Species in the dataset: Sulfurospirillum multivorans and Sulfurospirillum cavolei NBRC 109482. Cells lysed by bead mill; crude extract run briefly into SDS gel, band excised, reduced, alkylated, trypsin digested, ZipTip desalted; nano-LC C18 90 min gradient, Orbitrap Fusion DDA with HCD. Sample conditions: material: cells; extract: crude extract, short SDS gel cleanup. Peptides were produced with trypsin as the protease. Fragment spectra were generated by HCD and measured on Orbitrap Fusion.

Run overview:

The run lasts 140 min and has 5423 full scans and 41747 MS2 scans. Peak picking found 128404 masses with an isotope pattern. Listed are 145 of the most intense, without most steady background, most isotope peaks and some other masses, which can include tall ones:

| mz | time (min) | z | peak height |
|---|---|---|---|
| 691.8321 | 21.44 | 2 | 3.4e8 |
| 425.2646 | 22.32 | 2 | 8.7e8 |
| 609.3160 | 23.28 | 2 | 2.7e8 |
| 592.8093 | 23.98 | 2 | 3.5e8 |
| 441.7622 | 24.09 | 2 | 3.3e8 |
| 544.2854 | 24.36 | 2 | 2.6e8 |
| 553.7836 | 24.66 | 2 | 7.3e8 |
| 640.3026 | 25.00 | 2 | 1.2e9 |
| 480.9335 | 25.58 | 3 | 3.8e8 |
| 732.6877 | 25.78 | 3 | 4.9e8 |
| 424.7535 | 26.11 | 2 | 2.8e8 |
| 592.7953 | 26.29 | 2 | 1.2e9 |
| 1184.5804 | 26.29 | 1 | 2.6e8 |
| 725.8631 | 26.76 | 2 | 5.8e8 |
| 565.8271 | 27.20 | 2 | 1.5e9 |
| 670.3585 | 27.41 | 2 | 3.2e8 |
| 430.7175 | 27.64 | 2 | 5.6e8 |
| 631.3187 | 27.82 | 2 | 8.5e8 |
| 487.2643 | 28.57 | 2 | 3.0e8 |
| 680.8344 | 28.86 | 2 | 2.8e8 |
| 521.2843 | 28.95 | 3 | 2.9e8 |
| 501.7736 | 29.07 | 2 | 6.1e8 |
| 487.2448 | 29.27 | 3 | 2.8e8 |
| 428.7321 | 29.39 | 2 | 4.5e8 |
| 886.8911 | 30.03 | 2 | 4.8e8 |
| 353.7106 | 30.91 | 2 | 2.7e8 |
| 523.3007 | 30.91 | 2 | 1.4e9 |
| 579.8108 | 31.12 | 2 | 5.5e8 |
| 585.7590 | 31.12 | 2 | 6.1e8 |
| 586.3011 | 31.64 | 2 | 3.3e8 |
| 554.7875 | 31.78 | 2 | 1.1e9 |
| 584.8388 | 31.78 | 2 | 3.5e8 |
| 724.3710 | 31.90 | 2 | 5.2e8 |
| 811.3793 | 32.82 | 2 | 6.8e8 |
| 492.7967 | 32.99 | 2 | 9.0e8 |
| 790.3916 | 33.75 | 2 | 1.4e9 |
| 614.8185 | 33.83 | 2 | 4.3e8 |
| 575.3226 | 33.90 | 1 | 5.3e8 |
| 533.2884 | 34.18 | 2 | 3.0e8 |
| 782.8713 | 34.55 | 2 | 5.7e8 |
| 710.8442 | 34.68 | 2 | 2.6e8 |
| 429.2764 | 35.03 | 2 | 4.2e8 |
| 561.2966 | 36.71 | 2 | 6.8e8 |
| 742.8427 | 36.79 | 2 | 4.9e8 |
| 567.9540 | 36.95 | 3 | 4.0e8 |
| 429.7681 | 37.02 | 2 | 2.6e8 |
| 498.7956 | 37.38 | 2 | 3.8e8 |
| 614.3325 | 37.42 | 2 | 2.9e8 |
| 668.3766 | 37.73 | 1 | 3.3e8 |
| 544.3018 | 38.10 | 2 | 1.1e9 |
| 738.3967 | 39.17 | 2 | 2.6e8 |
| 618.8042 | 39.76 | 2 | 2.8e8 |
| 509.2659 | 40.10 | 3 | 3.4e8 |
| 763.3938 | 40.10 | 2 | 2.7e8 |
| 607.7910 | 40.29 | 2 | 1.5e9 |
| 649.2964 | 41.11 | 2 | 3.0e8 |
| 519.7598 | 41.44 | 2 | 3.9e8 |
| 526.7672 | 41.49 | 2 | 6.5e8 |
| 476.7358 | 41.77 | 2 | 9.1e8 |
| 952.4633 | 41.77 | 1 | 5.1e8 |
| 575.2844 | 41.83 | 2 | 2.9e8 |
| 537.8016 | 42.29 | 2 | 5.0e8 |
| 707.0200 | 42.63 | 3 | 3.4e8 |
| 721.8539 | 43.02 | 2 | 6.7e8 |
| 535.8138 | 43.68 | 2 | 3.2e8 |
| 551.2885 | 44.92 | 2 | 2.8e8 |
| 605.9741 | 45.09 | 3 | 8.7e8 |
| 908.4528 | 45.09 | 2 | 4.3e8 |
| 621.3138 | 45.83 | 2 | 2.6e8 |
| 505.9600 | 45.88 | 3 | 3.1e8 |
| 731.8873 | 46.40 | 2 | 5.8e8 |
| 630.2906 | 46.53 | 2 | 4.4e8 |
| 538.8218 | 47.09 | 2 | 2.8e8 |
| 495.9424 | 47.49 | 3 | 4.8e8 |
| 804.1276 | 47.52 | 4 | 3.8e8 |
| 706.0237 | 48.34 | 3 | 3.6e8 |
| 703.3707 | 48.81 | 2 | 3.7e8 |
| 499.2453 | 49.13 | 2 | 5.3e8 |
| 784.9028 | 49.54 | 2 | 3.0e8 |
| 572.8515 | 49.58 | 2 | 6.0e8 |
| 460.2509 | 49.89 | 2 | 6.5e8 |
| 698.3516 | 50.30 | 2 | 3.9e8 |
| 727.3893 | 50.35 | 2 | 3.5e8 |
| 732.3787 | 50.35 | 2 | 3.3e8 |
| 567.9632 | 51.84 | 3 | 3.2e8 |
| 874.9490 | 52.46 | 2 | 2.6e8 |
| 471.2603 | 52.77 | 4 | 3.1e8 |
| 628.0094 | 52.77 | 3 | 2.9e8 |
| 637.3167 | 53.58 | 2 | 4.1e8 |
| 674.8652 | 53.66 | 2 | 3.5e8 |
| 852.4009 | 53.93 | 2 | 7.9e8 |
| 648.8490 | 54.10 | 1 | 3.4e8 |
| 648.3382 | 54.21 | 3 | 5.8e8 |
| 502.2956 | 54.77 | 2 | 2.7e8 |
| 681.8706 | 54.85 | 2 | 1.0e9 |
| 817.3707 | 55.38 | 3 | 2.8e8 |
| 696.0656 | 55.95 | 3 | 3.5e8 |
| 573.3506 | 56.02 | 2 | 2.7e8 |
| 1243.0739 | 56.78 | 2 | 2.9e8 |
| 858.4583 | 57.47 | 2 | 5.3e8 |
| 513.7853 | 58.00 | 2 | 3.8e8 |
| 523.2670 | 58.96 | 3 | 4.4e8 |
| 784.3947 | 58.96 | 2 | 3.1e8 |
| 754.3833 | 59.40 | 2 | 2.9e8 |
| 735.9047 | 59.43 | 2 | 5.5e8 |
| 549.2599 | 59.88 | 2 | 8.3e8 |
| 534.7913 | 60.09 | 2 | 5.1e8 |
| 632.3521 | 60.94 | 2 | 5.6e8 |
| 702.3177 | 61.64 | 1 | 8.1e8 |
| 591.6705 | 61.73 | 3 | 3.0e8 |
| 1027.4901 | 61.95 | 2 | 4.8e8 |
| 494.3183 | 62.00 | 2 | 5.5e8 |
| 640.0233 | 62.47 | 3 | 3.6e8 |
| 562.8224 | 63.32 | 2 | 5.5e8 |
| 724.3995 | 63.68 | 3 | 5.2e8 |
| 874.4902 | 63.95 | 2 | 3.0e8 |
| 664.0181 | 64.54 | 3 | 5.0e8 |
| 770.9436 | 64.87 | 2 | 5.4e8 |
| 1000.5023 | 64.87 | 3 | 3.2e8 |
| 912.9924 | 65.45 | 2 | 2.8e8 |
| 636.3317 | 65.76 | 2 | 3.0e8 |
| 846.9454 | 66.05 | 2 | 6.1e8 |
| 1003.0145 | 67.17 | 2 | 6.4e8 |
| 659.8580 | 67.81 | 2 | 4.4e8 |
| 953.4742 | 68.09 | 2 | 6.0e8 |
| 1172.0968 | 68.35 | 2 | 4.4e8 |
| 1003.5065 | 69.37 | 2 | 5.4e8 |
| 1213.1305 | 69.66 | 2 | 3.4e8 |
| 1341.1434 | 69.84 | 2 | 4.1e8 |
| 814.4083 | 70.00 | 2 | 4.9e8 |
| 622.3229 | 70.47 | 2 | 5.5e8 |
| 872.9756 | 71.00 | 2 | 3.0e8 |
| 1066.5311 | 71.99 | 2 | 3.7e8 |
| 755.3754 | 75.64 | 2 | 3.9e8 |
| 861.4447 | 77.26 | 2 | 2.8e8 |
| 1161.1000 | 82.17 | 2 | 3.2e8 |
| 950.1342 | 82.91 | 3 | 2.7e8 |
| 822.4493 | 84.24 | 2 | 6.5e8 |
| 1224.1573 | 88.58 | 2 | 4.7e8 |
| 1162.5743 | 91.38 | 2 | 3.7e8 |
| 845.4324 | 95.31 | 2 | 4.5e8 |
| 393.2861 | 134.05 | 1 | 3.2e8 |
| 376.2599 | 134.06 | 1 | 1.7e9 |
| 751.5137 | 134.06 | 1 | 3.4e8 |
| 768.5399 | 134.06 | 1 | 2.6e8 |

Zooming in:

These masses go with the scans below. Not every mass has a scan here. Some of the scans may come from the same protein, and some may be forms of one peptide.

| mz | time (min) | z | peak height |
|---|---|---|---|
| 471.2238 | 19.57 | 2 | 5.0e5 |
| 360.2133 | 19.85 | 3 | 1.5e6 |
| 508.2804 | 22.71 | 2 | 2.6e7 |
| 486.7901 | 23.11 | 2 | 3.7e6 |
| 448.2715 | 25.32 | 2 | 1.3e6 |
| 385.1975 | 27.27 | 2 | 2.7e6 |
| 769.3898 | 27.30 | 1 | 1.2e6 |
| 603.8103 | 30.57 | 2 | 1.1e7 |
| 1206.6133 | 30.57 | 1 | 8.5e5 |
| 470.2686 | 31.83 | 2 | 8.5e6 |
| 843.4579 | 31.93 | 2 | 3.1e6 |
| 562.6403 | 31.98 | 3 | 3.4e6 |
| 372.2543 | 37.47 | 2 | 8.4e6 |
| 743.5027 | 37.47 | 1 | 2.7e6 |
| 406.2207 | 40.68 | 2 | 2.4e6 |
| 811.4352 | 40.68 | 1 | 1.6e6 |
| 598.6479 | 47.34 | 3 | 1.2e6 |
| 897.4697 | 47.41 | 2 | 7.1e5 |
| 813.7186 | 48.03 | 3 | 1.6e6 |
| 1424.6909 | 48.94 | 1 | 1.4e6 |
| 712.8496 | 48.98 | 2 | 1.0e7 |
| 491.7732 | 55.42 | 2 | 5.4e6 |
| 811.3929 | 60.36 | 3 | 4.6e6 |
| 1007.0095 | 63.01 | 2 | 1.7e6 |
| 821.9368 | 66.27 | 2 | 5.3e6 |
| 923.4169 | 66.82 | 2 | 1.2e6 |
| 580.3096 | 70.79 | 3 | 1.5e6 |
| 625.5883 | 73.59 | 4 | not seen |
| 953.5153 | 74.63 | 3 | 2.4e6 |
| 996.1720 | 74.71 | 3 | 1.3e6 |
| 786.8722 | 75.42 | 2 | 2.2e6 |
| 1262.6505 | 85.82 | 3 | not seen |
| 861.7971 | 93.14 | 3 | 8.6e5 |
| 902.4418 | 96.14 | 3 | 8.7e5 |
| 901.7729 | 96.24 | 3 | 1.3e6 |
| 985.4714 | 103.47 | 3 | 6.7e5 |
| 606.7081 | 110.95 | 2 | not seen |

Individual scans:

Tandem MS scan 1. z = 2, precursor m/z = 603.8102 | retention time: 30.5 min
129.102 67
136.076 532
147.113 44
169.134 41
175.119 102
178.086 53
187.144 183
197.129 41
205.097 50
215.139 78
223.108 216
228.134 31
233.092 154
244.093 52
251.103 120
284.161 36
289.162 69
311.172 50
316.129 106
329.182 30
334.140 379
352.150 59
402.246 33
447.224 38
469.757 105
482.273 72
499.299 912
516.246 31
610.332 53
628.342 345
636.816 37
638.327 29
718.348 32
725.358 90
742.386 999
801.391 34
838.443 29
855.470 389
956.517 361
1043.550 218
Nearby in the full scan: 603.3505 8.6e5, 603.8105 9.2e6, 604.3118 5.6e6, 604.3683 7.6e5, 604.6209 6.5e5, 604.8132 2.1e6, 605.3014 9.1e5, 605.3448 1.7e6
Top candidate: YSTLNEPINR (confidence 99%)
From: Methylaspartate mutase, E chain (glmE, A0AA86ALW8)
Explained peaks:
136.076 → Y immonium
175.119 → y1
187.144 → int. TL-CO
197.129 → int. TL-H2O
215.139 → int. TL
223.108 → a2
228.134 → int. LN
233.092 → b2-H2O
244.093 → int. NE
251.103 → b2
289.162 → y2
311.172 → int. TLN-H2O
329.182 → int. TLN
334.140 → b3-H2O
352.150 → b3
402.246 → y3
447.224 → b4-H2O
469.757 → y8-H2O++
482.273 → y4-NH3
499.299 → y4
610.332 → y5-H2O
628.342 → y5
725.358 → y6-NH3
742.386 → y6
838.443 → y7-NH3
855.470 → y7
956.517 → y8
1043.550 → y9

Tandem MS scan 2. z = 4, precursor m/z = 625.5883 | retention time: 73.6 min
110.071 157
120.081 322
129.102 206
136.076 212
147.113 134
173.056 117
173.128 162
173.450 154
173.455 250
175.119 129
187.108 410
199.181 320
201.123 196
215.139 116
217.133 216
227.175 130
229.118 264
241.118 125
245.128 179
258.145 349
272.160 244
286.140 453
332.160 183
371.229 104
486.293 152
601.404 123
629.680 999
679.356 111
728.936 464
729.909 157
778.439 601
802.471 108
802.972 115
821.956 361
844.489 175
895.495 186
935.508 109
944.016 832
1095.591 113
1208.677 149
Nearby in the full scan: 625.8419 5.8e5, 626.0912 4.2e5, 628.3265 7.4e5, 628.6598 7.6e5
Top candidate: N(deam)GLIDVPFSPHIINHNEVITIR (confidence 95%)
From: Methylaspartate mutase, E chain (glmE, A0AA86ALW8)
Explained peaks:
110.071 → H immonium
120.081 → F immonium
173.056 → b2
175.119 → y1
199.181 → int. LI-CO
201.123 → int. ID-CO
215.139 → int. IT
217.133 → int. PF-CO
227.175 → int. LI
229.118 → int. ID
245.128 → int. PF
258.145 → a3
286.140 → b3
332.160 → int. PFS
601.404 → y5
629.680 → y16+++
679.356 → int. PFSPHI
729.909 → y12++
778.439 → y13++
821.956 → y14++
844.489 → y7
895.495 → y15++
935.508 → y16-NH3++
944.016 → y16++
1095.591 → y9
1208.677 → y10

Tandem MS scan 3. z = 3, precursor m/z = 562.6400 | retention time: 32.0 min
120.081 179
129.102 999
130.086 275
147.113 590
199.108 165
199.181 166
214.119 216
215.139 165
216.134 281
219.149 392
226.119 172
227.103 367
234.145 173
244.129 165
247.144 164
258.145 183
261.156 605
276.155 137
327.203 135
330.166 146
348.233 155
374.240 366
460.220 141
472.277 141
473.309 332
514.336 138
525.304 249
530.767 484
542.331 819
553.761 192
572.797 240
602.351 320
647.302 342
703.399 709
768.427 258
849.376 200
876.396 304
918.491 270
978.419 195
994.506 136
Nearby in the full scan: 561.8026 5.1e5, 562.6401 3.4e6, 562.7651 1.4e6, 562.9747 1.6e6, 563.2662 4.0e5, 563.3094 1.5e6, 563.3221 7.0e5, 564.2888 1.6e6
Top candidate: SKVNLPESQTEVINK (confidence 99%)
From: Methylaspartate mutase, E chain (glmE, A0AA86ALW8)
Explained peaks:
129.102 → y1-H2O
130.086 → y1-NH3
147.113 → y1
199.108 → b2-NH3
214.119 → int. VN
216.134 → b2
227.103 → int. PE
244.129 → y2-NH3
261.156 → y2
327.203 → int. VNL
330.166 → int. TEV
374.240 → y3
473.309 → y4
514.336 → a5
525.304 → b5-NH3
542.331 → b5
572.797 → y10++
602.351 → y5
703.399 → y6
768.427 → b7
918.491 → y8

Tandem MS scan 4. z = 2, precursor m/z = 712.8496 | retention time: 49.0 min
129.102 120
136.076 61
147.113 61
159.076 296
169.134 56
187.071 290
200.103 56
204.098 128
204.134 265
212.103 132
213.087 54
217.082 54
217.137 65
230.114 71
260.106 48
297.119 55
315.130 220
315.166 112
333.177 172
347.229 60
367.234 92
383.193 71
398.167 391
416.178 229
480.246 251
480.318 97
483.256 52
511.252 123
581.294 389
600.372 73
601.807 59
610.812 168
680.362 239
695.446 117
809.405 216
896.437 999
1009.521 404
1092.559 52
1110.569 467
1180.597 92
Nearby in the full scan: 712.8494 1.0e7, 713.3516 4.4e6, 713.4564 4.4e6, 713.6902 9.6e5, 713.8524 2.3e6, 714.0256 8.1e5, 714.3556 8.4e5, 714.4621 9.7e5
Top candidate: DAQTLSEVTFEGK (confidence 99%)
From: Probable transcriptional regulatory protein SMUL_0979 (SMUL_0979, A0AA86AKA2)
Explained peaks:
129.102 → y1-H2O
147.113 → y1
159.076 → a2
187.071 → b2
200.103 → int. AQ
204.134 → y2
212.103 → int. QT-H2O
217.082 → int. SE
230.114 → int. QT
297.119 → b3-H2O
315.130 → b3
315.166 → y3-H2O
333.177 → y3
398.167 → b4-H2O
416.178 → b4
480.246 → y4
511.252 → b5-H2O
581.294 → y5
610.812 → y11-H2O++
680.362 → y6
809.405 → y7
896.437 → y8
1009.521 → y9
1092.559 → y10-H2O
1110.569 → y10

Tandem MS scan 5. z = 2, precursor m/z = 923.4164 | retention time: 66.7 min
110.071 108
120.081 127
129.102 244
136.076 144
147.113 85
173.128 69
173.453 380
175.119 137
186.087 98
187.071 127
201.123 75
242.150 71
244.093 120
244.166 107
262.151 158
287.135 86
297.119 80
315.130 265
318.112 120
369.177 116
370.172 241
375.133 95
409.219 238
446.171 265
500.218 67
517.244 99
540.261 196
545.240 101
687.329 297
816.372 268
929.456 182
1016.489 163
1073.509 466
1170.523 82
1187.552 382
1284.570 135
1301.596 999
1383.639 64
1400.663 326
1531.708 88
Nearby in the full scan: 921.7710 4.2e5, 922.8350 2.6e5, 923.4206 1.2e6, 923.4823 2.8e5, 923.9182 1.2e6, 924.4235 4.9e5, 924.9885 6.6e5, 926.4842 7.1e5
Top candidate: AGGEMVNNGSLEFMFSR (confidence 99%)
From: Probable transcriptional regulatory protein SMUL_0979 (SMUL_0979, A0AA86AKA2)
Explained peaks:
120.081 → F immonium
173.128 → int. SL-CO
175.119 → y1
186.087 → b3
187.071 → int. GE
201.123 → int. SL
244.093 → int. GGE
262.151 → y2
287.135 → a4
297.119 → b4-H2O
315.130 → b4
318.112 → int. GEM
375.133 → int. GGEM
409.219 → y3
446.171 → b5
517.244 → a6
540.261 → y4
545.240 → b6
687.329 → y5
816.372 → y6
929.456 → y7
1016.489 → y8
1073.509 → y9
1170.523 → y10-NH3
1187.552 → y10
1284.570 → y11-NH3
1301.596 → y11
1383.639 → y12-NH3
1400.663 → y12
1531.708 → y13

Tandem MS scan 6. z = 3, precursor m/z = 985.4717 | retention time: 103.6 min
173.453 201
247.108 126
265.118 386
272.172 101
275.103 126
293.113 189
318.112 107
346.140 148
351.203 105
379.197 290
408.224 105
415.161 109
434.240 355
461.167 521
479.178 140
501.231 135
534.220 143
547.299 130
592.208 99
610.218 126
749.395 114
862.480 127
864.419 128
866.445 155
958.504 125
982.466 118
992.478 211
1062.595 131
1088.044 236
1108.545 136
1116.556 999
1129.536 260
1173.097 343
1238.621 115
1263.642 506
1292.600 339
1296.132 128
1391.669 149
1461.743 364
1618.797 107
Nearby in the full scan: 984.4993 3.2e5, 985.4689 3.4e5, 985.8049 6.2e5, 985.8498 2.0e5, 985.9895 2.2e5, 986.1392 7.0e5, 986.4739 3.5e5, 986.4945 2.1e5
Top candidate: EYADMLGGSDAIINLVYHQWMGAFPR (confidence 99%)
From: Methylaspartate mutase, E chain (glmE, A0AA86ALW8)
Explained peaks:
265.118 → a2
272.172 → y2
275.103 → b2-H2O
293.113 → b2
318.112 → int. ADM
346.140 → b3-H2O
461.167 → b4-H2O
479.178 → b4
547.299 → y5
592.208 → b5-H2O
610.218 → b5
864.419 → y7
866.445 → y14++
958.504 → y16++
992.478 → y8
1088.044 → y19++
1116.556 → y20++
1129.536 → y9
1173.097 → y21++
1238.621 → y22++
1292.600 → y10
1296.132 → y23++
1391.669 → y11
1618.797 → y13
Probable co-eluting peptide: NSEATPLHVTWGLITNSASILNQVFNK/3 at m/z 985.52, with y3 408.224, y6 749.395, y7 862.480, y9 1062.595

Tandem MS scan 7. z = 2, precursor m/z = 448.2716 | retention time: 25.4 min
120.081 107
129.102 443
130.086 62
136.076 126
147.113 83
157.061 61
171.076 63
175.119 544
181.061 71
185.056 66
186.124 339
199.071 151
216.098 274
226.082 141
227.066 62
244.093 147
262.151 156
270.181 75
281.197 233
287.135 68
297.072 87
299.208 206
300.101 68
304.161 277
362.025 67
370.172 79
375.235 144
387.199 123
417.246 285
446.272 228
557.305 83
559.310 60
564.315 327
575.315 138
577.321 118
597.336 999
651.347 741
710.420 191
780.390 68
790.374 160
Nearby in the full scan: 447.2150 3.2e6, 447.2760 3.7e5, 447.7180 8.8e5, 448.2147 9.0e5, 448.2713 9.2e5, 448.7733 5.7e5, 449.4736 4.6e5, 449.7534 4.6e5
Top candidate: GKLPLPDR (confidence 98%)
From: Methylaspartate mutase, E chain (glmE, A0AA86ALW8)
Explained peaks:
175.119 → y1
186.124 → b2
281.197 → b3-H2O
299.208 → b3
370.172 → y3-NH3
387.199 → y3
597.336 → y5
710.420 → y6
Probable co-eluting peptide: NESFIER/2 at m/z 447.72, with b2 244.093, y2 304.161, y3 417.246, y4 564.315, y5 651.347, y6 780.390

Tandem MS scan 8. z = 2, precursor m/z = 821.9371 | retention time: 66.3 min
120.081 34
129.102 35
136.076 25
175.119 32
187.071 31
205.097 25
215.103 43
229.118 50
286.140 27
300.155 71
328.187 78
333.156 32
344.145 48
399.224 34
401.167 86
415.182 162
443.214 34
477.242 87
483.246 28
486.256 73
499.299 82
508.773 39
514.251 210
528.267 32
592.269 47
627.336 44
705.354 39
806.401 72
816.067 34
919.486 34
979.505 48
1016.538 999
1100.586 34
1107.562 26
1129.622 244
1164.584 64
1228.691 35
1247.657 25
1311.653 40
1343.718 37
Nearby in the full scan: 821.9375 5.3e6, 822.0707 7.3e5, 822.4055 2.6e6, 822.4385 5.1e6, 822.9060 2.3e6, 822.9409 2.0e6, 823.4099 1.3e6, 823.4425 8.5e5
Top candidate: ADIDVLPLTIDSNTR (confidence 99%)
From: Methylaspartate mutase, E chain (glmE, A0AA86ALW8)
Explained peaks:
175.119 → y1
187.071 → b2
215.103 → int. DV
229.118 → int. DI
300.155 → b3
328.187 → int. IDV
344.145 → int. DID
415.182 → b4
443.214 → int. DIDV
477.242 → y4
486.256 → a5
508.773 → y9++
514.251 → b5
592.269 → y5
627.336 → b6
705.354 → y6
806.401 → y7
919.486 → y8
1016.538 → y9
1129.622 → y10
1228.691 → y11
1343.718 → y12
Probable co-eluting peptide: GFQFGGAGYM(ox)IPNIR/2 at m/z 822.41, with b2 205.097, b3 333.156, y4 499.299, y8 979.505, y10 1107.562, y11 1164.584, y12 1311.653

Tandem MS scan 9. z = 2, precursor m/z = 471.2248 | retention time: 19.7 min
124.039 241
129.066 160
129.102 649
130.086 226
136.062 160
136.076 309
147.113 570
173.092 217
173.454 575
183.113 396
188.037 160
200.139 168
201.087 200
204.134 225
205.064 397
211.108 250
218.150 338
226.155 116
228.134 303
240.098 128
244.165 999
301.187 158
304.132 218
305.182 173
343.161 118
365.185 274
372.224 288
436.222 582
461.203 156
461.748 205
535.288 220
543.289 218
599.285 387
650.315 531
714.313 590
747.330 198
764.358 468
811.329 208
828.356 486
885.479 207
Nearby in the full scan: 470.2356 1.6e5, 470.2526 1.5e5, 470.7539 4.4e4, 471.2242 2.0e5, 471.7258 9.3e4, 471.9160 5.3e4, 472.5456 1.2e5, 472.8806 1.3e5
Top candidate: LNDYAM(ox)AK (confidence 99%)
From: Methylaspartate mutase, E chain (glmE, A0AA86ALW8)
Explained peaks:
129.102 → y1-H2O
130.086 → y1-NH3
136.076 → Y immonium
147.113 → y1
200.139 → a2
211.108 → b2-NH3
218.150 → y2
228.134 → b2
301.187 → y3-CH4SO
343.161 → b3
365.185 → y3
372.224 → y4-CH4SO
436.222 → y4
535.288 → y5-CH4SO
599.285 → y5
650.315 → y6-CH4SO
714.313 → y6
764.358 → y7-CH4SO
811.329 → y7-NH3
828.356 → y7

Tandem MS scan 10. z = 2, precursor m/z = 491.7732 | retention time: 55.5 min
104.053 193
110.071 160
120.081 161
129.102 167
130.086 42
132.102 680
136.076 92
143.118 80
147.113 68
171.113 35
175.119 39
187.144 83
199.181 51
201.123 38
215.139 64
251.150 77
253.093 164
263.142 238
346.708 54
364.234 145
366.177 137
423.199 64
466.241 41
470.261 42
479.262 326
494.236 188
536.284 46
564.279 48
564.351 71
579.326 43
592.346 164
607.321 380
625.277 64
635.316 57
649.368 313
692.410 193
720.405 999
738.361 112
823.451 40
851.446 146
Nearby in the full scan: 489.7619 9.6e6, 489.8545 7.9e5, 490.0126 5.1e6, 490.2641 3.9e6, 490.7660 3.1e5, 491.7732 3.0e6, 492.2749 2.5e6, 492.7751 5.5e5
Top candidate: IIHDIGAML (confidence 99%)
From: Methylaspartate mutase, E chain (glmE, A0AA86ALW8)
Explained peaks:
104.053 → M immonium
110.071 → H immonium
132.102 → y1
143.118 → int. IG-CO
171.113 → int. IG
199.181 → a2
251.150 → int. IH
253.093 → int. HD
263.142 → y2
364.234 → b3
366.177 → int. IHD
423.199 → int. HDIG
479.262 → b4
564.351 → a5
592.346 → b5
649.368 → b6
692.410 → a7
720.405 → b7
738.361 → y7-H2O
823.451 → a8
851.446 → b8

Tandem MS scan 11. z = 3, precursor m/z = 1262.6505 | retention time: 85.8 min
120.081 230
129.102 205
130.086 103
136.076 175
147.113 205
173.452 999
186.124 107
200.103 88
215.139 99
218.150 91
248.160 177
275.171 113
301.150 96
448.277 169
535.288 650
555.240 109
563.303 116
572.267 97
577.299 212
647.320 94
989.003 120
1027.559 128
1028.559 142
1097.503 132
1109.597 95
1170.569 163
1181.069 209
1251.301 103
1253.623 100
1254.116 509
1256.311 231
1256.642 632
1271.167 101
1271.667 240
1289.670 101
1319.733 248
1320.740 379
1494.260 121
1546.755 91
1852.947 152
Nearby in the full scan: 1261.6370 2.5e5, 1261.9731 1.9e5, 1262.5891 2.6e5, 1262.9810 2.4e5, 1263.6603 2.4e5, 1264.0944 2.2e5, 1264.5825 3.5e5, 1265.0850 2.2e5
Top candidate: QATLEQKLEEQSEQLAQNSQIVHDFLTIDTVTK at M+1 (confidence 55%); alternatively something else (confidence 45%)
From: Response regulator (SMUL_1135, A0AA86AMZ1), if the peptide is right
Explained peaks:
120.081 → F immonium
129.102 → y1-H2O
130.086 → y1-NH3
147.113 → y1
200.103 → b2
248.160 → y2
301.150 → b3
448.277 → y4
563.303 → y5
1256.311 → prec-H2O+++
1256.642 → prec-NH3+++
1271.667 → y11-H2O
1289.670 → y11
1546.755 → b27-NH3++

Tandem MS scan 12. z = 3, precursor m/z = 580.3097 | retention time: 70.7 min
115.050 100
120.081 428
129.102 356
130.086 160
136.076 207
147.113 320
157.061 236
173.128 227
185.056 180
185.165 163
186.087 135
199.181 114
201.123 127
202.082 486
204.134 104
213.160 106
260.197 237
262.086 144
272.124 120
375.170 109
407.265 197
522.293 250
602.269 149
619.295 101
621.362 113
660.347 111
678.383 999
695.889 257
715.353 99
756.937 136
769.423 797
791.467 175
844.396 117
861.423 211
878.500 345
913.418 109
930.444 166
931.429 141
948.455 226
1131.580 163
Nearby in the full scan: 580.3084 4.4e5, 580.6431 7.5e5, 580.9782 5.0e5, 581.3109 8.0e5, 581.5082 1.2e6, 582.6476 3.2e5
Top candidate: SNFNRLESLGVDFLK (confidence 99%)
From: Response regulator (SMUL_1135, A0AA86AMZ1)
Explained peaks:
120.081 → F immonium
129.102 → y1-H2O
130.086 → y1-NH3
147.113 → y1
173.128 → int. SL-CO
185.056 → b2-NH3
201.123 → int. SL
202.082 → b2
204.134 → y3++
260.197 → y2
272.124 → int. GVD
407.265 → y3
522.293 → y4
602.269 → b5-NH3
619.295 → b5
621.362 → y5
678.383 → y6
695.889 → y12++
715.353 → b6-NH3
769.423 → y13++
791.467 → y7
844.396 → b7-NH3
861.423 → b7
878.500 → y8
930.444 → b8-H2O
931.429 → b8-NH3
948.455 → b8

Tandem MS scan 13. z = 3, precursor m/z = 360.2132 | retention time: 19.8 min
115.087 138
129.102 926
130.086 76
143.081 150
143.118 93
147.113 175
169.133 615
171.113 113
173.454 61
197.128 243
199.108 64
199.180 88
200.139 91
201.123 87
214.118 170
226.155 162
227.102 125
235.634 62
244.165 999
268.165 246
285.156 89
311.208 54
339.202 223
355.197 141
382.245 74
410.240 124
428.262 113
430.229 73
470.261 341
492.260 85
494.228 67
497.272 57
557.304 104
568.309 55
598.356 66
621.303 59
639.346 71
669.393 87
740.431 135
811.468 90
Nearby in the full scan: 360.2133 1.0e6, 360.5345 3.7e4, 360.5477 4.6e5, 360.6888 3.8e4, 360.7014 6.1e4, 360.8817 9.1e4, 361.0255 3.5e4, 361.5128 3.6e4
Top candidate: TVANIKSAFK (confidence 40%); alternatively GIGTKVVNYK (confidence 5%); alternatively something else (confidence 55%)
The fragments do not clearly separate these candidates.
From: a variant or close relative of Probable transcriptional regulatory protein SMUL_0979 (SMUL_0979, A0AA86AKA2), if the peptide is right
Explained peaks, assuming the first:
129.102 → y1-H2O
130.086 → y1-NH3
147.113 → y1
201.123 → b2
244.165 → a3

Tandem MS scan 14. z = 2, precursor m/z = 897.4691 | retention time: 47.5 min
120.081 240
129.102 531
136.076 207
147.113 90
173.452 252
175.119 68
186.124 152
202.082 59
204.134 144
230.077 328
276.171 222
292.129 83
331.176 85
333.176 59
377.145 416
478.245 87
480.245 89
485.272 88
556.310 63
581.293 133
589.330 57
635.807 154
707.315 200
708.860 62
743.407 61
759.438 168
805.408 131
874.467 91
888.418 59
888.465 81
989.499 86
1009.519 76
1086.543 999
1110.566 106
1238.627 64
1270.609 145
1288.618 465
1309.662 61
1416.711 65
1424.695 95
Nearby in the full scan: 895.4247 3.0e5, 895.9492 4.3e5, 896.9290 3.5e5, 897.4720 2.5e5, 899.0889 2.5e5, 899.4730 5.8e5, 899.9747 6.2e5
Relative to scan 4, the neutral mass is about 369.24 Da heavier. The peaks in common include that scan's y1, y2, y3, y4, y5, y9 and y10. Moved by the same mass: that scan's b2 to 556.310 (b6 here).
Top candidate: ALGKDAQTLSEVTFEGK (confidence 99%)
From: Probable transcriptional regulatory protein SMUL_0979 (SMUL_0979, A0AA86AKA2)
Explained peaks:
120.081 → F immonium
129.102 → y1-H2O
147.113 → y1
186.124 → y2-H2O
204.134 → y2
333.176 → y3
480.245 → y4
485.272 → b5
556.310 → b6
581.293 → y5
805.408 → y15++
888.465 → prec-H2O++
1009.519 → y9
1110.566 → y10
1238.627 → y11
1309.662 → y12
1424.695 → y13

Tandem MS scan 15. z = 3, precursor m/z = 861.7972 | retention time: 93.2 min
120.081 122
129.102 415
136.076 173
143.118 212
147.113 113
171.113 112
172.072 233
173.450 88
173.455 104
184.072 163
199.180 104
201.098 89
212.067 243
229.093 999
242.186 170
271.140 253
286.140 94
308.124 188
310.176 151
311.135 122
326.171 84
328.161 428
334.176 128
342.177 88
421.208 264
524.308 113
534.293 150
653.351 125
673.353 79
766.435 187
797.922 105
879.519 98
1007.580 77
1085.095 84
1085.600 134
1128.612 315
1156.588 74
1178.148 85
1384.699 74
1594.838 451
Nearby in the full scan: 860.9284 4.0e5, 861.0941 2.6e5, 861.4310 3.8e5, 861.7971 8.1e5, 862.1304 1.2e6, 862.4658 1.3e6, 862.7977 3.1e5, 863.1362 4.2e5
Top candidate: NNVSGYILKPIDFDQLIETLYK (confidence 99%)
From: Response regulator (SMUL_1135, A0AA86AMZ1)
Explained peaks:
120.081 → F immonium
129.102 → y1-H2O
136.076 → Y immonium
147.113 → y1
201.098 → a2
212.067 → b2-NH3
229.093 → b2
242.186 → int. LK
308.124 → int. SGY
310.176 → y2
311.135 → b3-NH3
326.171 → int. PID
328.161 → b3
334.176 → int. GYI
421.208 → int. SGYI
524.308 → y4
653.351 → y5
766.435 → y6
797.922 → y13++
879.519 → y7
1007.580 → y8
1085.095 → y18++
1085.600 → y18++ isotope
1128.612 → y19++
1178.148 → y20++
1384.699 → y11
1594.838 → y13

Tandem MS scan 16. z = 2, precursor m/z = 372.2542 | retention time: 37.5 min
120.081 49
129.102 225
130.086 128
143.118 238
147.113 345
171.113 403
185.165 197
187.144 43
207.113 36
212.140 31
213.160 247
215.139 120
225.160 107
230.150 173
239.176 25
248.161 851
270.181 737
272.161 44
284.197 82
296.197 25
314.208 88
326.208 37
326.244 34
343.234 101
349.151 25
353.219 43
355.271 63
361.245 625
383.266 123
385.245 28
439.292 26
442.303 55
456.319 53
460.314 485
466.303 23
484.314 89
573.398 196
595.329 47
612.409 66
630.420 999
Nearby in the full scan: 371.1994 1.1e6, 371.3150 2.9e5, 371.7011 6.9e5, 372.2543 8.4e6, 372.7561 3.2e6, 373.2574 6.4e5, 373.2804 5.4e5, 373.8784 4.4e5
Top candidate: LGIVLTK (confidence 98%)
From: Probable transcriptional regulatory protein SMUL_0979 (SMUL_0979, A0AA86AKA2)
Explained peaks:
129.102 → y1-H2O
130.086 → y1-NH3
143.118 → a2
147.113 → y1
171.113 → b2
185.165 → int. IV-CO
187.144 → int. LT-CO
213.160 → int. IV
215.139 → int. LT
230.150 → y2-H2O
248.161 → y2
270.181 → int. GIV
284.197 → b3
296.197 → int. VLT-H2O
314.208 → int. VLT
326.244 → int. IVL
343.234 → y3-H2O
355.271 → a4
361.245 → y3
383.266 → b4
442.303 → y4-H2O
460.314 → y4
573.398 → y5
612.409 → y6-H2O
630.420 → y6

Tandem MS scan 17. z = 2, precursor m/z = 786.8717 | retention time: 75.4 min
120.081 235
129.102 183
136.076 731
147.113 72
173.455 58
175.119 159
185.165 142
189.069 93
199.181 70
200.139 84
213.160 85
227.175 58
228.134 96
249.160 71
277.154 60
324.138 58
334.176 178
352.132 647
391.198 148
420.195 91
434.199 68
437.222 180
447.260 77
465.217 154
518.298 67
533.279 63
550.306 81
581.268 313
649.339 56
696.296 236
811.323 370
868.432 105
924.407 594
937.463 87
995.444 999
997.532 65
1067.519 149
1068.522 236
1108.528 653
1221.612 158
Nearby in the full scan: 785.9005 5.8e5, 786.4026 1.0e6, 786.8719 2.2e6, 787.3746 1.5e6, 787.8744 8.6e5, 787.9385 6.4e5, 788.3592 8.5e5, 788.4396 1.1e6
Top candidate: MGYLLALDDFGSDR (confidence 99%)
From: Response regulator (SMUL_1135, A0AA86AMZ1)
Explained peaks:
120.081 → F immonium
136.076 → Y immonium
175.119 → y1
189.069 → b2
199.181 → int. LL-CO
227.175 → int. LL
249.160 → int. YL-CO
277.154 → int. YL
324.138 → a3
334.176 → int. GYL
352.132 → b3
434.199 → y4
437.222 → a4
447.260 → int. GYLL
465.217 → b4
581.268 → y5
649.339 → b6
696.296 → y6
811.323 → y7
924.407 → y8
995.444 → y9
1108.528 → y10
1221.612 → y11

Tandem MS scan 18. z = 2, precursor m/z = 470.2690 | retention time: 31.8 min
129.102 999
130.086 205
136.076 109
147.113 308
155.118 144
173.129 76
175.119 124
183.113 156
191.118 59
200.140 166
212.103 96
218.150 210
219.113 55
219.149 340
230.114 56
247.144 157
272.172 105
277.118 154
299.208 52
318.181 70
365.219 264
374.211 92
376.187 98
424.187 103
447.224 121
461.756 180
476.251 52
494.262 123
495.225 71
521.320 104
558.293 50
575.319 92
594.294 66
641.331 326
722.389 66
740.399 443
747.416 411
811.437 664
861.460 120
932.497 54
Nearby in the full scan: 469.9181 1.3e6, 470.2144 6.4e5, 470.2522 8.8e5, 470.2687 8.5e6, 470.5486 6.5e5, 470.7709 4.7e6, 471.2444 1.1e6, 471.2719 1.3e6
Top candidate: KAVFEFAK (confidence 99%)
From: Probable transcriptional regulatory protein SMUL_0979 (SMUL_0979, A0AA86AKA2)
Explained peaks:
129.102 → y1-H2O
130.086 → y1-NH3
147.113 → y1
183.113 → b2-NH3
191.118 → int. FA-CO
200.140 → b2
218.150 → y2
219.113 → int. FA
219.149 → int. VF-CO
247.144 → int. VF
277.118 → int. FE
299.208 → b3
318.181 → int. AVF
365.219 → y3
376.187 → int. VFE
424.187 → int. FEF
447.224 → int. AVFE
461.756 → prec-NH3++
476.251 → y4-H2O
494.262 → y4
495.225 → int. FEFA
558.293 → b5-NH3
575.319 → b5
641.331 → y5
722.389 → b6
740.399 → y6
811.437 → y7

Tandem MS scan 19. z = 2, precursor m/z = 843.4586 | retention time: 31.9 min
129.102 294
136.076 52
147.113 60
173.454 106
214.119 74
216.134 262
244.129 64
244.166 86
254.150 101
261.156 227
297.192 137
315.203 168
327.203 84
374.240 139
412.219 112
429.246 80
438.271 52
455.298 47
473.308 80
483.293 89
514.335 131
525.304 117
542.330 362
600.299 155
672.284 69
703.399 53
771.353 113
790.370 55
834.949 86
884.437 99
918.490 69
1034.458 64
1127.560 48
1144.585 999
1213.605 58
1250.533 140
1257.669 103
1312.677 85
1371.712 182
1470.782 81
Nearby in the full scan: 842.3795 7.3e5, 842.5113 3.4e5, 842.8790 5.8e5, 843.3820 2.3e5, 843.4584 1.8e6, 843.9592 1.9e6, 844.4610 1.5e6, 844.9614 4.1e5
The same neutral mass as scan 3, at another charge and at about the same time. The peaks in common include scan 3's b2, b5, y1, y2, y3, y4, y6 and y8.
Top candidate: SKVNLPESQTEVINK (confidence 99%)
From: Methylaspartate mutase, E chain (glmE, A0AA86ALW8)
Explained peaks:
129.102 → y1-H2O
147.113 → y1
214.119 → int. VN
216.134 → b2
244.129 → y2-NH3
261.156 → y2
297.192 → b3-H2O
315.203 → b3
327.203 → int. VNL
374.240 → y3
412.219 → b4-NH3
429.246 → b4
455.298 → y4-H2O
473.308 → y4
514.335 → a5
525.304 → b5-NH3
542.330 → b5
672.284 → int. PESQTE
703.399 → y6
834.949 → prec-NH3++
918.490 → y8
1127.560 → y10-NH3
1144.585 → y10
1213.605 → b11
1257.669 → y11
1312.677 → b12
1371.712 → y12
1470.782 → y13

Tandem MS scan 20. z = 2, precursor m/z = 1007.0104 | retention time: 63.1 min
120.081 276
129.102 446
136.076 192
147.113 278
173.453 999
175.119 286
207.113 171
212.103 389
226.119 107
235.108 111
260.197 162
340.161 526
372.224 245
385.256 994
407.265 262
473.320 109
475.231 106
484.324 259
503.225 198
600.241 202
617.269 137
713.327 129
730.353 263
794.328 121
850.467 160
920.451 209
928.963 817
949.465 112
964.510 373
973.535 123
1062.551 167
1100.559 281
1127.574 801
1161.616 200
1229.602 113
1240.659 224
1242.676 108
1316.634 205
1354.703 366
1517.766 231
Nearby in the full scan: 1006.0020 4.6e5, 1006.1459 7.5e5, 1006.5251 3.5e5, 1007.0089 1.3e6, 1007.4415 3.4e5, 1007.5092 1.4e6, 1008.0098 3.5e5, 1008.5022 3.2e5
Top candidate: GVPNQYNIYNTQDVFLK (confidence 99%)
From: Response regulator (SMUL_1135, A0AA86AMZ1)
Explained peaks:
120.081 → F immonium
129.102 → a2
136.076 → Y immonium
147.113 → y1
212.103 → int. PN
260.197 → y2
340.161 → int. PNQ
407.265 → y3
503.225 → int. PNQY
617.269 → int. PNQYN
730.353 → int. PNQYNI
850.467 → y7
920.451 → y15-NH3++
928.963 → y15++
964.510 → y8
1127.574 → y9
1240.659 → y10
1354.703 → y11
1517.766 → y12
Probable co-eluting peptide: ITNYKAEELVVAEENSEGSDDEIVPIR/3 at m/z 1007.16, with y1 175.119, y3 385.256, y4 484.324, b8 949.465, b9 1062.551, y10 1100.559, b10 1161.616, y11 1229.602, y12 1316.634

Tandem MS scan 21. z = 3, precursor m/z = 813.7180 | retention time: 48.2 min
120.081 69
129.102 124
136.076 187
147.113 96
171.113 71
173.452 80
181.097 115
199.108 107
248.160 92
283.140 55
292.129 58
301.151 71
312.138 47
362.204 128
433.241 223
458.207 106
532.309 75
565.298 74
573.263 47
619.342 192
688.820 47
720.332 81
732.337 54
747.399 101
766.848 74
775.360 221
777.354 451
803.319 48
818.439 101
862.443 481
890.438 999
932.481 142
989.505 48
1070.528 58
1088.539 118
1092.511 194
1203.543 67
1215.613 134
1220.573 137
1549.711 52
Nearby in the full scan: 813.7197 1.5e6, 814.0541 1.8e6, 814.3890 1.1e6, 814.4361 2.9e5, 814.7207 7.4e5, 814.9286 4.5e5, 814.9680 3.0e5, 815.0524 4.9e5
Top candidate: TRDEAFGIPTMQC(cam)NAQSVANTK (confidence 99%)
From: Methylaspartate mutase, E chain (glmE, A0AA86ALW8)
Explained peaks:
120.081 → F immonium
129.102 → y1-H2O
147.113 → y1
171.113 → int. GI
181.097 → int. PT-H2O
199.108 → int. PT
248.160 → y2
362.204 → y3
433.241 → y4
458.207 → int. PTMQ
532.309 → y5
573.263 → b5
619.342 → y6
720.332 → b6
747.399 → y7
766.848 → y14-NH3++
775.360 → y14++
777.354 → b7
818.439 → y8
862.443 → a8
890.438 → b8
932.481 → y9
1070.528 → b10-H2O
1088.539 → b10
1092.511 → y10
1203.543 → y11-NH3
1220.573 → y11
1549.711 → y14

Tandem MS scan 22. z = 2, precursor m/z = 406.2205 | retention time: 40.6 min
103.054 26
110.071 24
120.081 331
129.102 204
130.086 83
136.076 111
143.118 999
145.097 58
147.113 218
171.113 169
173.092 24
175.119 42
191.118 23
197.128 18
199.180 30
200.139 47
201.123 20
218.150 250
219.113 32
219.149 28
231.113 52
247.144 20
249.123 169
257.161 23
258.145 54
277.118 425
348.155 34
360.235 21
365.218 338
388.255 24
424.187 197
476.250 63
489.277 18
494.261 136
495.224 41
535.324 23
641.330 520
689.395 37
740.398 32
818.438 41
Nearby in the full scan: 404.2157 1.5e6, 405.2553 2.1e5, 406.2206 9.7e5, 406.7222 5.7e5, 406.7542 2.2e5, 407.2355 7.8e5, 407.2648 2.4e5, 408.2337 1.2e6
Relative to scan 18, this peptide measures about 128.10 Da lighter. Recurring here: scan 18's y1, y2, y3, y4, y5 and y6. Moved by the same mass: scan 18's b3 to 171.113 (b2 here).
Top candidate: AVFEFAK (confidence 99%)
From: Probable transcriptional regulatory protein SMUL_0979 (SMUL_0979, A0AA86AKA2)
Explained peaks:
120.081 → F immonium
129.102 → y1-H2O
130.086 → y1-NH3
143.118 → a2
147.113 → y1
171.113 → b2
191.118 → int. FA-CO
200.139 → y2-H2O
201.123 → y2-NH3
218.150 → y2
219.113 → int. FA
219.149 → int. VF-CO
247.144 → int. VF
249.123 → int. FE-CO
277.118 → int. FE
348.155 → int. EFA
365.218 → y3
424.187 → int. FEF
476.250 → y4-H2O
494.261 → y4
495.224 → int. FEFA
641.330 → y5
740.398 → y6

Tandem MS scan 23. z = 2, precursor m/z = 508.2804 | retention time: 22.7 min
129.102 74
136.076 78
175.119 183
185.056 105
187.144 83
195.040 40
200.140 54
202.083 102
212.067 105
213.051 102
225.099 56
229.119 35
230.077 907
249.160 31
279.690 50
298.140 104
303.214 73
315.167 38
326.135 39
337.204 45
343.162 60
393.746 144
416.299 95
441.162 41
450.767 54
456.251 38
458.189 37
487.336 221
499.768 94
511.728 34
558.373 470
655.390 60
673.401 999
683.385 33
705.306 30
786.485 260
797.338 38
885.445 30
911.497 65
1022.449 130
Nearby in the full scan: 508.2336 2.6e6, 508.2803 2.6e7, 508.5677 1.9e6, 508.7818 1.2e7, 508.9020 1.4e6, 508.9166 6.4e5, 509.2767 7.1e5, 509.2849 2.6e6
Top candidate: DNIDAAIKR (confidence 99%)
From: Probable transcriptional regulatory protein SMUL_0979 (SMUL_0979, A0AA86AKA2)
Explained peaks:
175.119 → y1
202.083 → a2
212.067 → b2-H2O
213.051 → b2-NH3
229.119 → int. ID
230.077 → b2
279.690 → y5++
303.214 → y2
315.167 → a3
326.135 → b3-NH3
337.204 → y6++
343.162 → b3
393.746 → y7++
416.299 → y3
441.162 → b4-NH3
450.767 → y8++
458.189 → b4
487.336 → y4
499.768 → prec-NH3++
558.373 → y5
655.390 → y6-H2O
673.401 → y6
786.485 → y7

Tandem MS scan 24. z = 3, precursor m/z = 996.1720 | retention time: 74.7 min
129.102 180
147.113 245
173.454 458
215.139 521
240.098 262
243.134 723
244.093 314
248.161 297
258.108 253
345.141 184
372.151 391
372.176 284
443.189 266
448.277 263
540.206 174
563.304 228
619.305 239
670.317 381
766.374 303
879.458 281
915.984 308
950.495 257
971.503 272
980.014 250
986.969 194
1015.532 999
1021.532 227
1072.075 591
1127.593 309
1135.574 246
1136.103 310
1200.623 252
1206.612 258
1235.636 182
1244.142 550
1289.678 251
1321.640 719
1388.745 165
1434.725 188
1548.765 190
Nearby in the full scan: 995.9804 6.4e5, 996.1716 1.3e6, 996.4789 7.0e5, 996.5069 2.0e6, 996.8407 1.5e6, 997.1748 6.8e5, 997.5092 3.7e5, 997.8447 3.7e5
Top candidate: LEEQSEQLAQNSQIVHDFLTIDTVTK (confidence 99%)
From: Response regulator (SMUL_1135, A0AA86AMZ1)
Explained peaks:
129.102 → y1-H2O
147.113 → y1
215.139 → a2
240.098 → int. EQ-H2O
243.134 → b2
248.161 → y2
258.108 → int. EQ
345.141 → int. EQS
372.176 → b3
448.277 → y4
563.304 → y5
915.984 → y16++
971.503 → y17-NH3++
980.014 → y17++
1015.532 → y18++
1072.075 → y19++
1127.593 → y20-NH3++
1136.103 → y20++
1200.623 → y21++
1235.636 → y22-NH3++
1244.142 → y22++
1289.678 → y11
1388.745 → y12
Probable co-eluting peptide: DQQANIDANAALFNSAEAK/2 at m/z 995.98, with b2 244.093, b3 372.151, b4 443.189, y6 619.305, b6 670.317, y7 766.374, y8 879.458, y9 950.495, y10 1021.532, y11 1135.574, y12 1206.612, y13 1321.640, y14 1434.725, y15 1548.765

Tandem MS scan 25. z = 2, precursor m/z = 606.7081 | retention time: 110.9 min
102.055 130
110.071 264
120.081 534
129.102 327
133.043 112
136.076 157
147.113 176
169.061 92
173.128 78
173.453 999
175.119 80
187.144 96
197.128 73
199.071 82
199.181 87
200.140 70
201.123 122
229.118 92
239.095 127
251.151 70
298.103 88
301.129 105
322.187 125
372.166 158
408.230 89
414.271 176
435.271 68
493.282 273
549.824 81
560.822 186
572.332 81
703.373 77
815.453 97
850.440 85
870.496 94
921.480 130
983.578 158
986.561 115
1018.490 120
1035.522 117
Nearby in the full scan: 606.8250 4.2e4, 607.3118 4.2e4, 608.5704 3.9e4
Top candidate: unknown

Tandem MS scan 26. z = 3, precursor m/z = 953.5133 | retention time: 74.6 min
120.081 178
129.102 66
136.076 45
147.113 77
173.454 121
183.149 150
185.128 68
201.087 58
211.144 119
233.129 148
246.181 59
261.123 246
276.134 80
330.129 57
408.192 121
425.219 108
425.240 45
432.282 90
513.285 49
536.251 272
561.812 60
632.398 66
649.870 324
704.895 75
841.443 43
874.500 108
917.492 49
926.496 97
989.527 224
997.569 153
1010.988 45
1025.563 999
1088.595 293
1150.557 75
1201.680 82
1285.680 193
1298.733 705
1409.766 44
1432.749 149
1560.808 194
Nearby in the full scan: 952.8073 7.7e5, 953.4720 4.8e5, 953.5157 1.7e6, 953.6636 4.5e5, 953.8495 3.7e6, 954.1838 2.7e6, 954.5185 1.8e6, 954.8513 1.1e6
Top candidate: LALEEDRVVPYFQPIVDNQSLSVVK (confidence 99%)
From: Response regulator (SMUL_1135, A0AA86AMZ1)
Explained peaks:
120.081 → F immonium
129.102 → y1-H2O
136.076 → Y immonium
147.113 → y1
183.149 → int. PI-CO
185.128 → b2
211.144 → int. PI
233.129 → int. PY-CO
246.181 → y2
261.123 → int. PY
276.134 → int. FQ
408.192 → int. PYF
425.240 → int. PIVD
432.282 → y4
513.285 → b9++
536.251 → int. PYFQ
561.812 → b10++
632.398 → y6
649.870 → y12++
704.895 → y13-H2O++
874.500 → y8
917.492 → y16++
926.496 → b8
989.527 → y9
997.569 → a9
1025.563 → b9
1088.595 → y10
1201.680 → y11
1285.680 → b11
1298.733 → y12
1409.766 → y13-NH3
1432.749 → b12
1560.808 → b13

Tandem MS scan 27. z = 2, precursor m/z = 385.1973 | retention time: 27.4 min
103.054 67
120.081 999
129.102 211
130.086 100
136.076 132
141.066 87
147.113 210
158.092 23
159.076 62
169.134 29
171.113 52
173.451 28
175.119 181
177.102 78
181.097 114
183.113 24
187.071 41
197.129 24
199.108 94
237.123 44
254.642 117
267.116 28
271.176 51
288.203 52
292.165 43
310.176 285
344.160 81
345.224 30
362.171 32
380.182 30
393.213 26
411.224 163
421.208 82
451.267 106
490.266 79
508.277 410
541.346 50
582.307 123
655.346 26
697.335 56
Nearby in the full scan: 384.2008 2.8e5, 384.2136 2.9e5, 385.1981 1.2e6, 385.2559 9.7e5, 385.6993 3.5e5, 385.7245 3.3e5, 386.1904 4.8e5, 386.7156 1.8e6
Top candidate: GGFPTYK (confidence 99%)
From: Methylaspartate mutase, E chain (glmE, A0AA86ALW8)
Explained peaks:
120.081 → F immonium
129.102 → y1-H2O
130.086 → y1-NH3
136.076 → Y immonium
147.113 → y1
171.113 → int. PT-CO
181.097 → int. PT-H2O
199.108 → int. PT
254.642 → y4++
292.165 → y2-H2O
310.176 → y2
344.160 → int. PTY-H2O
362.171 → int. PTY
393.213 → y3-H2O
411.224 → y3
490.266 → y4-H2O
508.277 → y4
655.346 → y5

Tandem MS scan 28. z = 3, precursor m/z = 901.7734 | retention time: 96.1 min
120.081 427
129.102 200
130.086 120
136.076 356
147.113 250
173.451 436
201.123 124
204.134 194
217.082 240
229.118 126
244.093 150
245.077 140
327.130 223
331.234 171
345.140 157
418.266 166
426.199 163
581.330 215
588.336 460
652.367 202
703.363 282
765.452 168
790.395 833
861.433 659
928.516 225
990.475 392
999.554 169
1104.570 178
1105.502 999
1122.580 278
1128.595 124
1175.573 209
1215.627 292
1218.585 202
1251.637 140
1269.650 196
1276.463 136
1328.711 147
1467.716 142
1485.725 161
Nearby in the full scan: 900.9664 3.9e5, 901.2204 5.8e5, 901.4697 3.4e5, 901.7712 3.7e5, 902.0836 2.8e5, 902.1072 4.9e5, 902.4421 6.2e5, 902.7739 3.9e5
Top candidate: ENTVSLLHDLFSEIDEASDGAEALK (confidence 99%)
From: Response regulator (SMUL_1135, A0AA86AMZ1)
Explained peaks:
120.081 → F immonium
129.102 → y1-H2O
130.086 → y1-NH3
147.113 → y1
201.123 → int. TV
217.082 → int. SE
229.118 → int. DL
244.093 → b2
245.077 → int. DE
327.130 → b3-H2O
331.234 → y3
345.140 → b3
426.199 → b4-H2O
588.336 → y6
703.363 → y7
790.395 → y8
861.433 → y9
990.475 → y10
1104.570 → b10-H2O
1105.502 → y11
1122.580 → b10
1218.585 → y12
1251.637 → b11-H2O
1269.650 → b11
1467.716 → b13-H2O
1485.725 → b13

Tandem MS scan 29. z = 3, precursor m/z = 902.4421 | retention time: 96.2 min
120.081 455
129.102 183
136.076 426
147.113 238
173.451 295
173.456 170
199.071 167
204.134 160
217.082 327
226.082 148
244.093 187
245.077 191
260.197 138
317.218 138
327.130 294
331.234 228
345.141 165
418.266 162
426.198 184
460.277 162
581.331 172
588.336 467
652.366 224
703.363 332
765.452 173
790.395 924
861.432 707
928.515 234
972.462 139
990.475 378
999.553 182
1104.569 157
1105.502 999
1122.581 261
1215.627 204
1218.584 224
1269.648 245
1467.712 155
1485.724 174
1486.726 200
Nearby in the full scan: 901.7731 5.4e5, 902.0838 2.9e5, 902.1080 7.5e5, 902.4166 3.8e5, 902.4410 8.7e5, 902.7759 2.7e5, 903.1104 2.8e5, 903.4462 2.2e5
Top candidate: ENTVSLLHDLFSEIDEASDGAEALK at M+2 (confidence 99%)
From: Response regulator (SMUL_1135, A0AA86AMZ1)
Explained peaks:
120.081 → F immonium
129.102 → y1-H2O
147.113 → y1
199.071 → int. SE-H2O
217.082 → int. SE
226.082 → b2-H2O
244.093 → b2
245.077 → int. DE
260.197 → y2
327.130 → b3-H2O
331.234 → y3
345.141 → b3
426.198 → b4-H2O
460.277 → y4
588.336 → y6
703.363 → y7
790.395 → y8
861.432 → y9
972.462 → y10-H2O
990.475 → y10
1104.569 → b10-H2O
1105.502 → y11
1122.581 → b10
1218.584 → y12
1269.648 → b11
1467.712 → b13-H2O
1485.724 → b13
1486.726 → b13 isotope

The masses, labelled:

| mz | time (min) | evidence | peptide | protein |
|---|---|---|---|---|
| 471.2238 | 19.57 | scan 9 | LNDYAM(ox)AK | glmE |
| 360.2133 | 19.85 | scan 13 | TVANIKSAFK (only a guess) | a variant or close relative of Probable transcriptional regulatory protein SMUL_0979 (A0AA86AKA2), if the peptide is right |
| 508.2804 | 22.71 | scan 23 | DNIDAAIKR | Probable transcriptional regulatory protein SMUL_0979 (A0AA86AKA2) |
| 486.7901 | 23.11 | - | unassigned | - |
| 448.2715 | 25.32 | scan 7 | GKLPLPDR | glmE |
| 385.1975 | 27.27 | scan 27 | GGFPTYK | glmE |
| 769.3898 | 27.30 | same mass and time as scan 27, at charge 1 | GGFPTYK | glmE |
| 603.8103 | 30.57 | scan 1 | YSTLNEPINR | glmE |
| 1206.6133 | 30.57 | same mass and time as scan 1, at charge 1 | YSTLNEPINR | glmE |
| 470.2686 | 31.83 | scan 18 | KAVFEFAK | Probable transcriptional regulatory protein SMUL_0979 (A0AA86AKA2) |
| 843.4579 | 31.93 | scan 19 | SKVNLPESQTEVINK | glmE |
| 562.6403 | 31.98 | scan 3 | SKVNLPESQTEVINK | glmE |
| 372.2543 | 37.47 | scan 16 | LGIVLTK | Probable transcriptional regulatory protein SMUL_0979 (A0AA86AKA2) |
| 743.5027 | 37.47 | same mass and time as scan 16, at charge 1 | LGIVLTK | Probable transcriptional regulatory protein SMUL_0979 (A0AA86AKA2) |
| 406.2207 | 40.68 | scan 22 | AVFEFAK | Probable transcriptional regulatory protein SMUL_0979 (A0AA86AKA2) |
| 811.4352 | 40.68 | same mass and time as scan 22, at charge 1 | AVFEFAK | Probable transcriptional regulatory protein SMUL_0979 (A0AA86AKA2) |
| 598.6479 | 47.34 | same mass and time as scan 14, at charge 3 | ALGKDAQTLSEVTFEGK | Probable transcriptional regulatory protein SMUL_0979 (A0AA86AKA2) |
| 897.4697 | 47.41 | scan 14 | ALGKDAQTLSEVTFEGK | Probable transcriptional regulatory protein SMUL_0979 (A0AA86AKA2) |
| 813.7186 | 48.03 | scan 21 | TRDEAFGIPTMQC(cam)NAQSVANTK | glmE |
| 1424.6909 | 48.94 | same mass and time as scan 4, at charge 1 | DAQTLSEVTFEGK | Probable transcriptional regulatory protein SMUL_0979 (A0AA86AKA2) |
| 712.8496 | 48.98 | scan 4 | DAQTLSEVTFEGK | Probable transcriptional regulatory protein SMUL_0979 (A0AA86AKA2) |
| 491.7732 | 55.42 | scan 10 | IIHDIGAML | glmE |
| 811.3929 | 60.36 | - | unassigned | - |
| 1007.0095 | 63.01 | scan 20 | GVPNQYNIYNTQDVFLK | Response regulator (A0AA86AMZ1) |
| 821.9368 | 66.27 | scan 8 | ADIDVLPLTIDSNTR | glmE |
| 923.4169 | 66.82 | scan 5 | AGGEMVNNGSLEFMFSR | Probable transcriptional regulatory protein SMUL_0979 (A0AA86AKA2) |
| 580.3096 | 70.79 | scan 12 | SNFNRLESLGVDFLK | Response regulator (A0AA86AMZ1) |
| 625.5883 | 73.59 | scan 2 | N(deam)GLIDVPFSPHIINHNEVITIR | glmE |
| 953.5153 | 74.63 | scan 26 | LALEEDRVVPYFQPIVDNQSLSVVK | Response regulator (A0AA86AMZ1) |
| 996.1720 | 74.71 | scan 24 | LEEQSEQLAQNSQIVHDFLTIDTVTK | Response regulator (A0AA86AMZ1) |
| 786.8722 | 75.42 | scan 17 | MGYLLALDDFGSDR | Response regulator (A0AA86AMZ1) |
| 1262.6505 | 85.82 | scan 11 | QATLEQKLEEQSEQLAQNSQIVHDFLTIDTVTK at M+1 (uncertain) | Response regulator (A0AA86AMZ1), if the peptide is right |
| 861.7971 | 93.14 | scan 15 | NNVSGYILKPIDFDQLIETLYK | Response regulator (A0AA86AMZ1) |
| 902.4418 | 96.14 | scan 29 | ENTVSLLHDLFSEIDEASDGAEALK at M+2 | Response regulator (A0AA86AMZ1) |
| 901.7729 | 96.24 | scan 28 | ENTVSLLHDLFSEIDEASDGAEALK | Response regulator (A0AA86AMZ1) |
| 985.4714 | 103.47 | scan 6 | EYADMLGGSDAIINLVYHQWMGAFPR | glmE |
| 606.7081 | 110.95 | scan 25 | unassigned | - |

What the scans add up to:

- Scans 1, 2, 3, 6, 7, 8, 9, 10, 19, 21 and 27: 10 peptides of Methylaspartate mutase, E chain (glmE, A0AA86ALW8). These scans cover residues 54-60, 72-94, 190-199, 260-285, 313-334, 384-405, 417-424 and 431-454 of its 454 residues.
- Scans 4, 5, 14, 16, 18, 22 and 23: 7 peptides of Probable transcriptional regulatory protein SMUL_0979 (SMUL_0979, A0AA86AKA2). These scans cover residues 62-87, 117-141 and 188-194 of its 236 residues. Scan 13 may belong here too.
- Scans 12, 15, 17, 20, 24, 26, 28 and 29: 7 peptides of Response regulator (SMUL_1135, A0AA86AMZ1). These scans cover residues 28-52, 109-130, 152-177, 315-331, 345-369 and 479-507 of its 578 residues. Scan 11 may belong here too.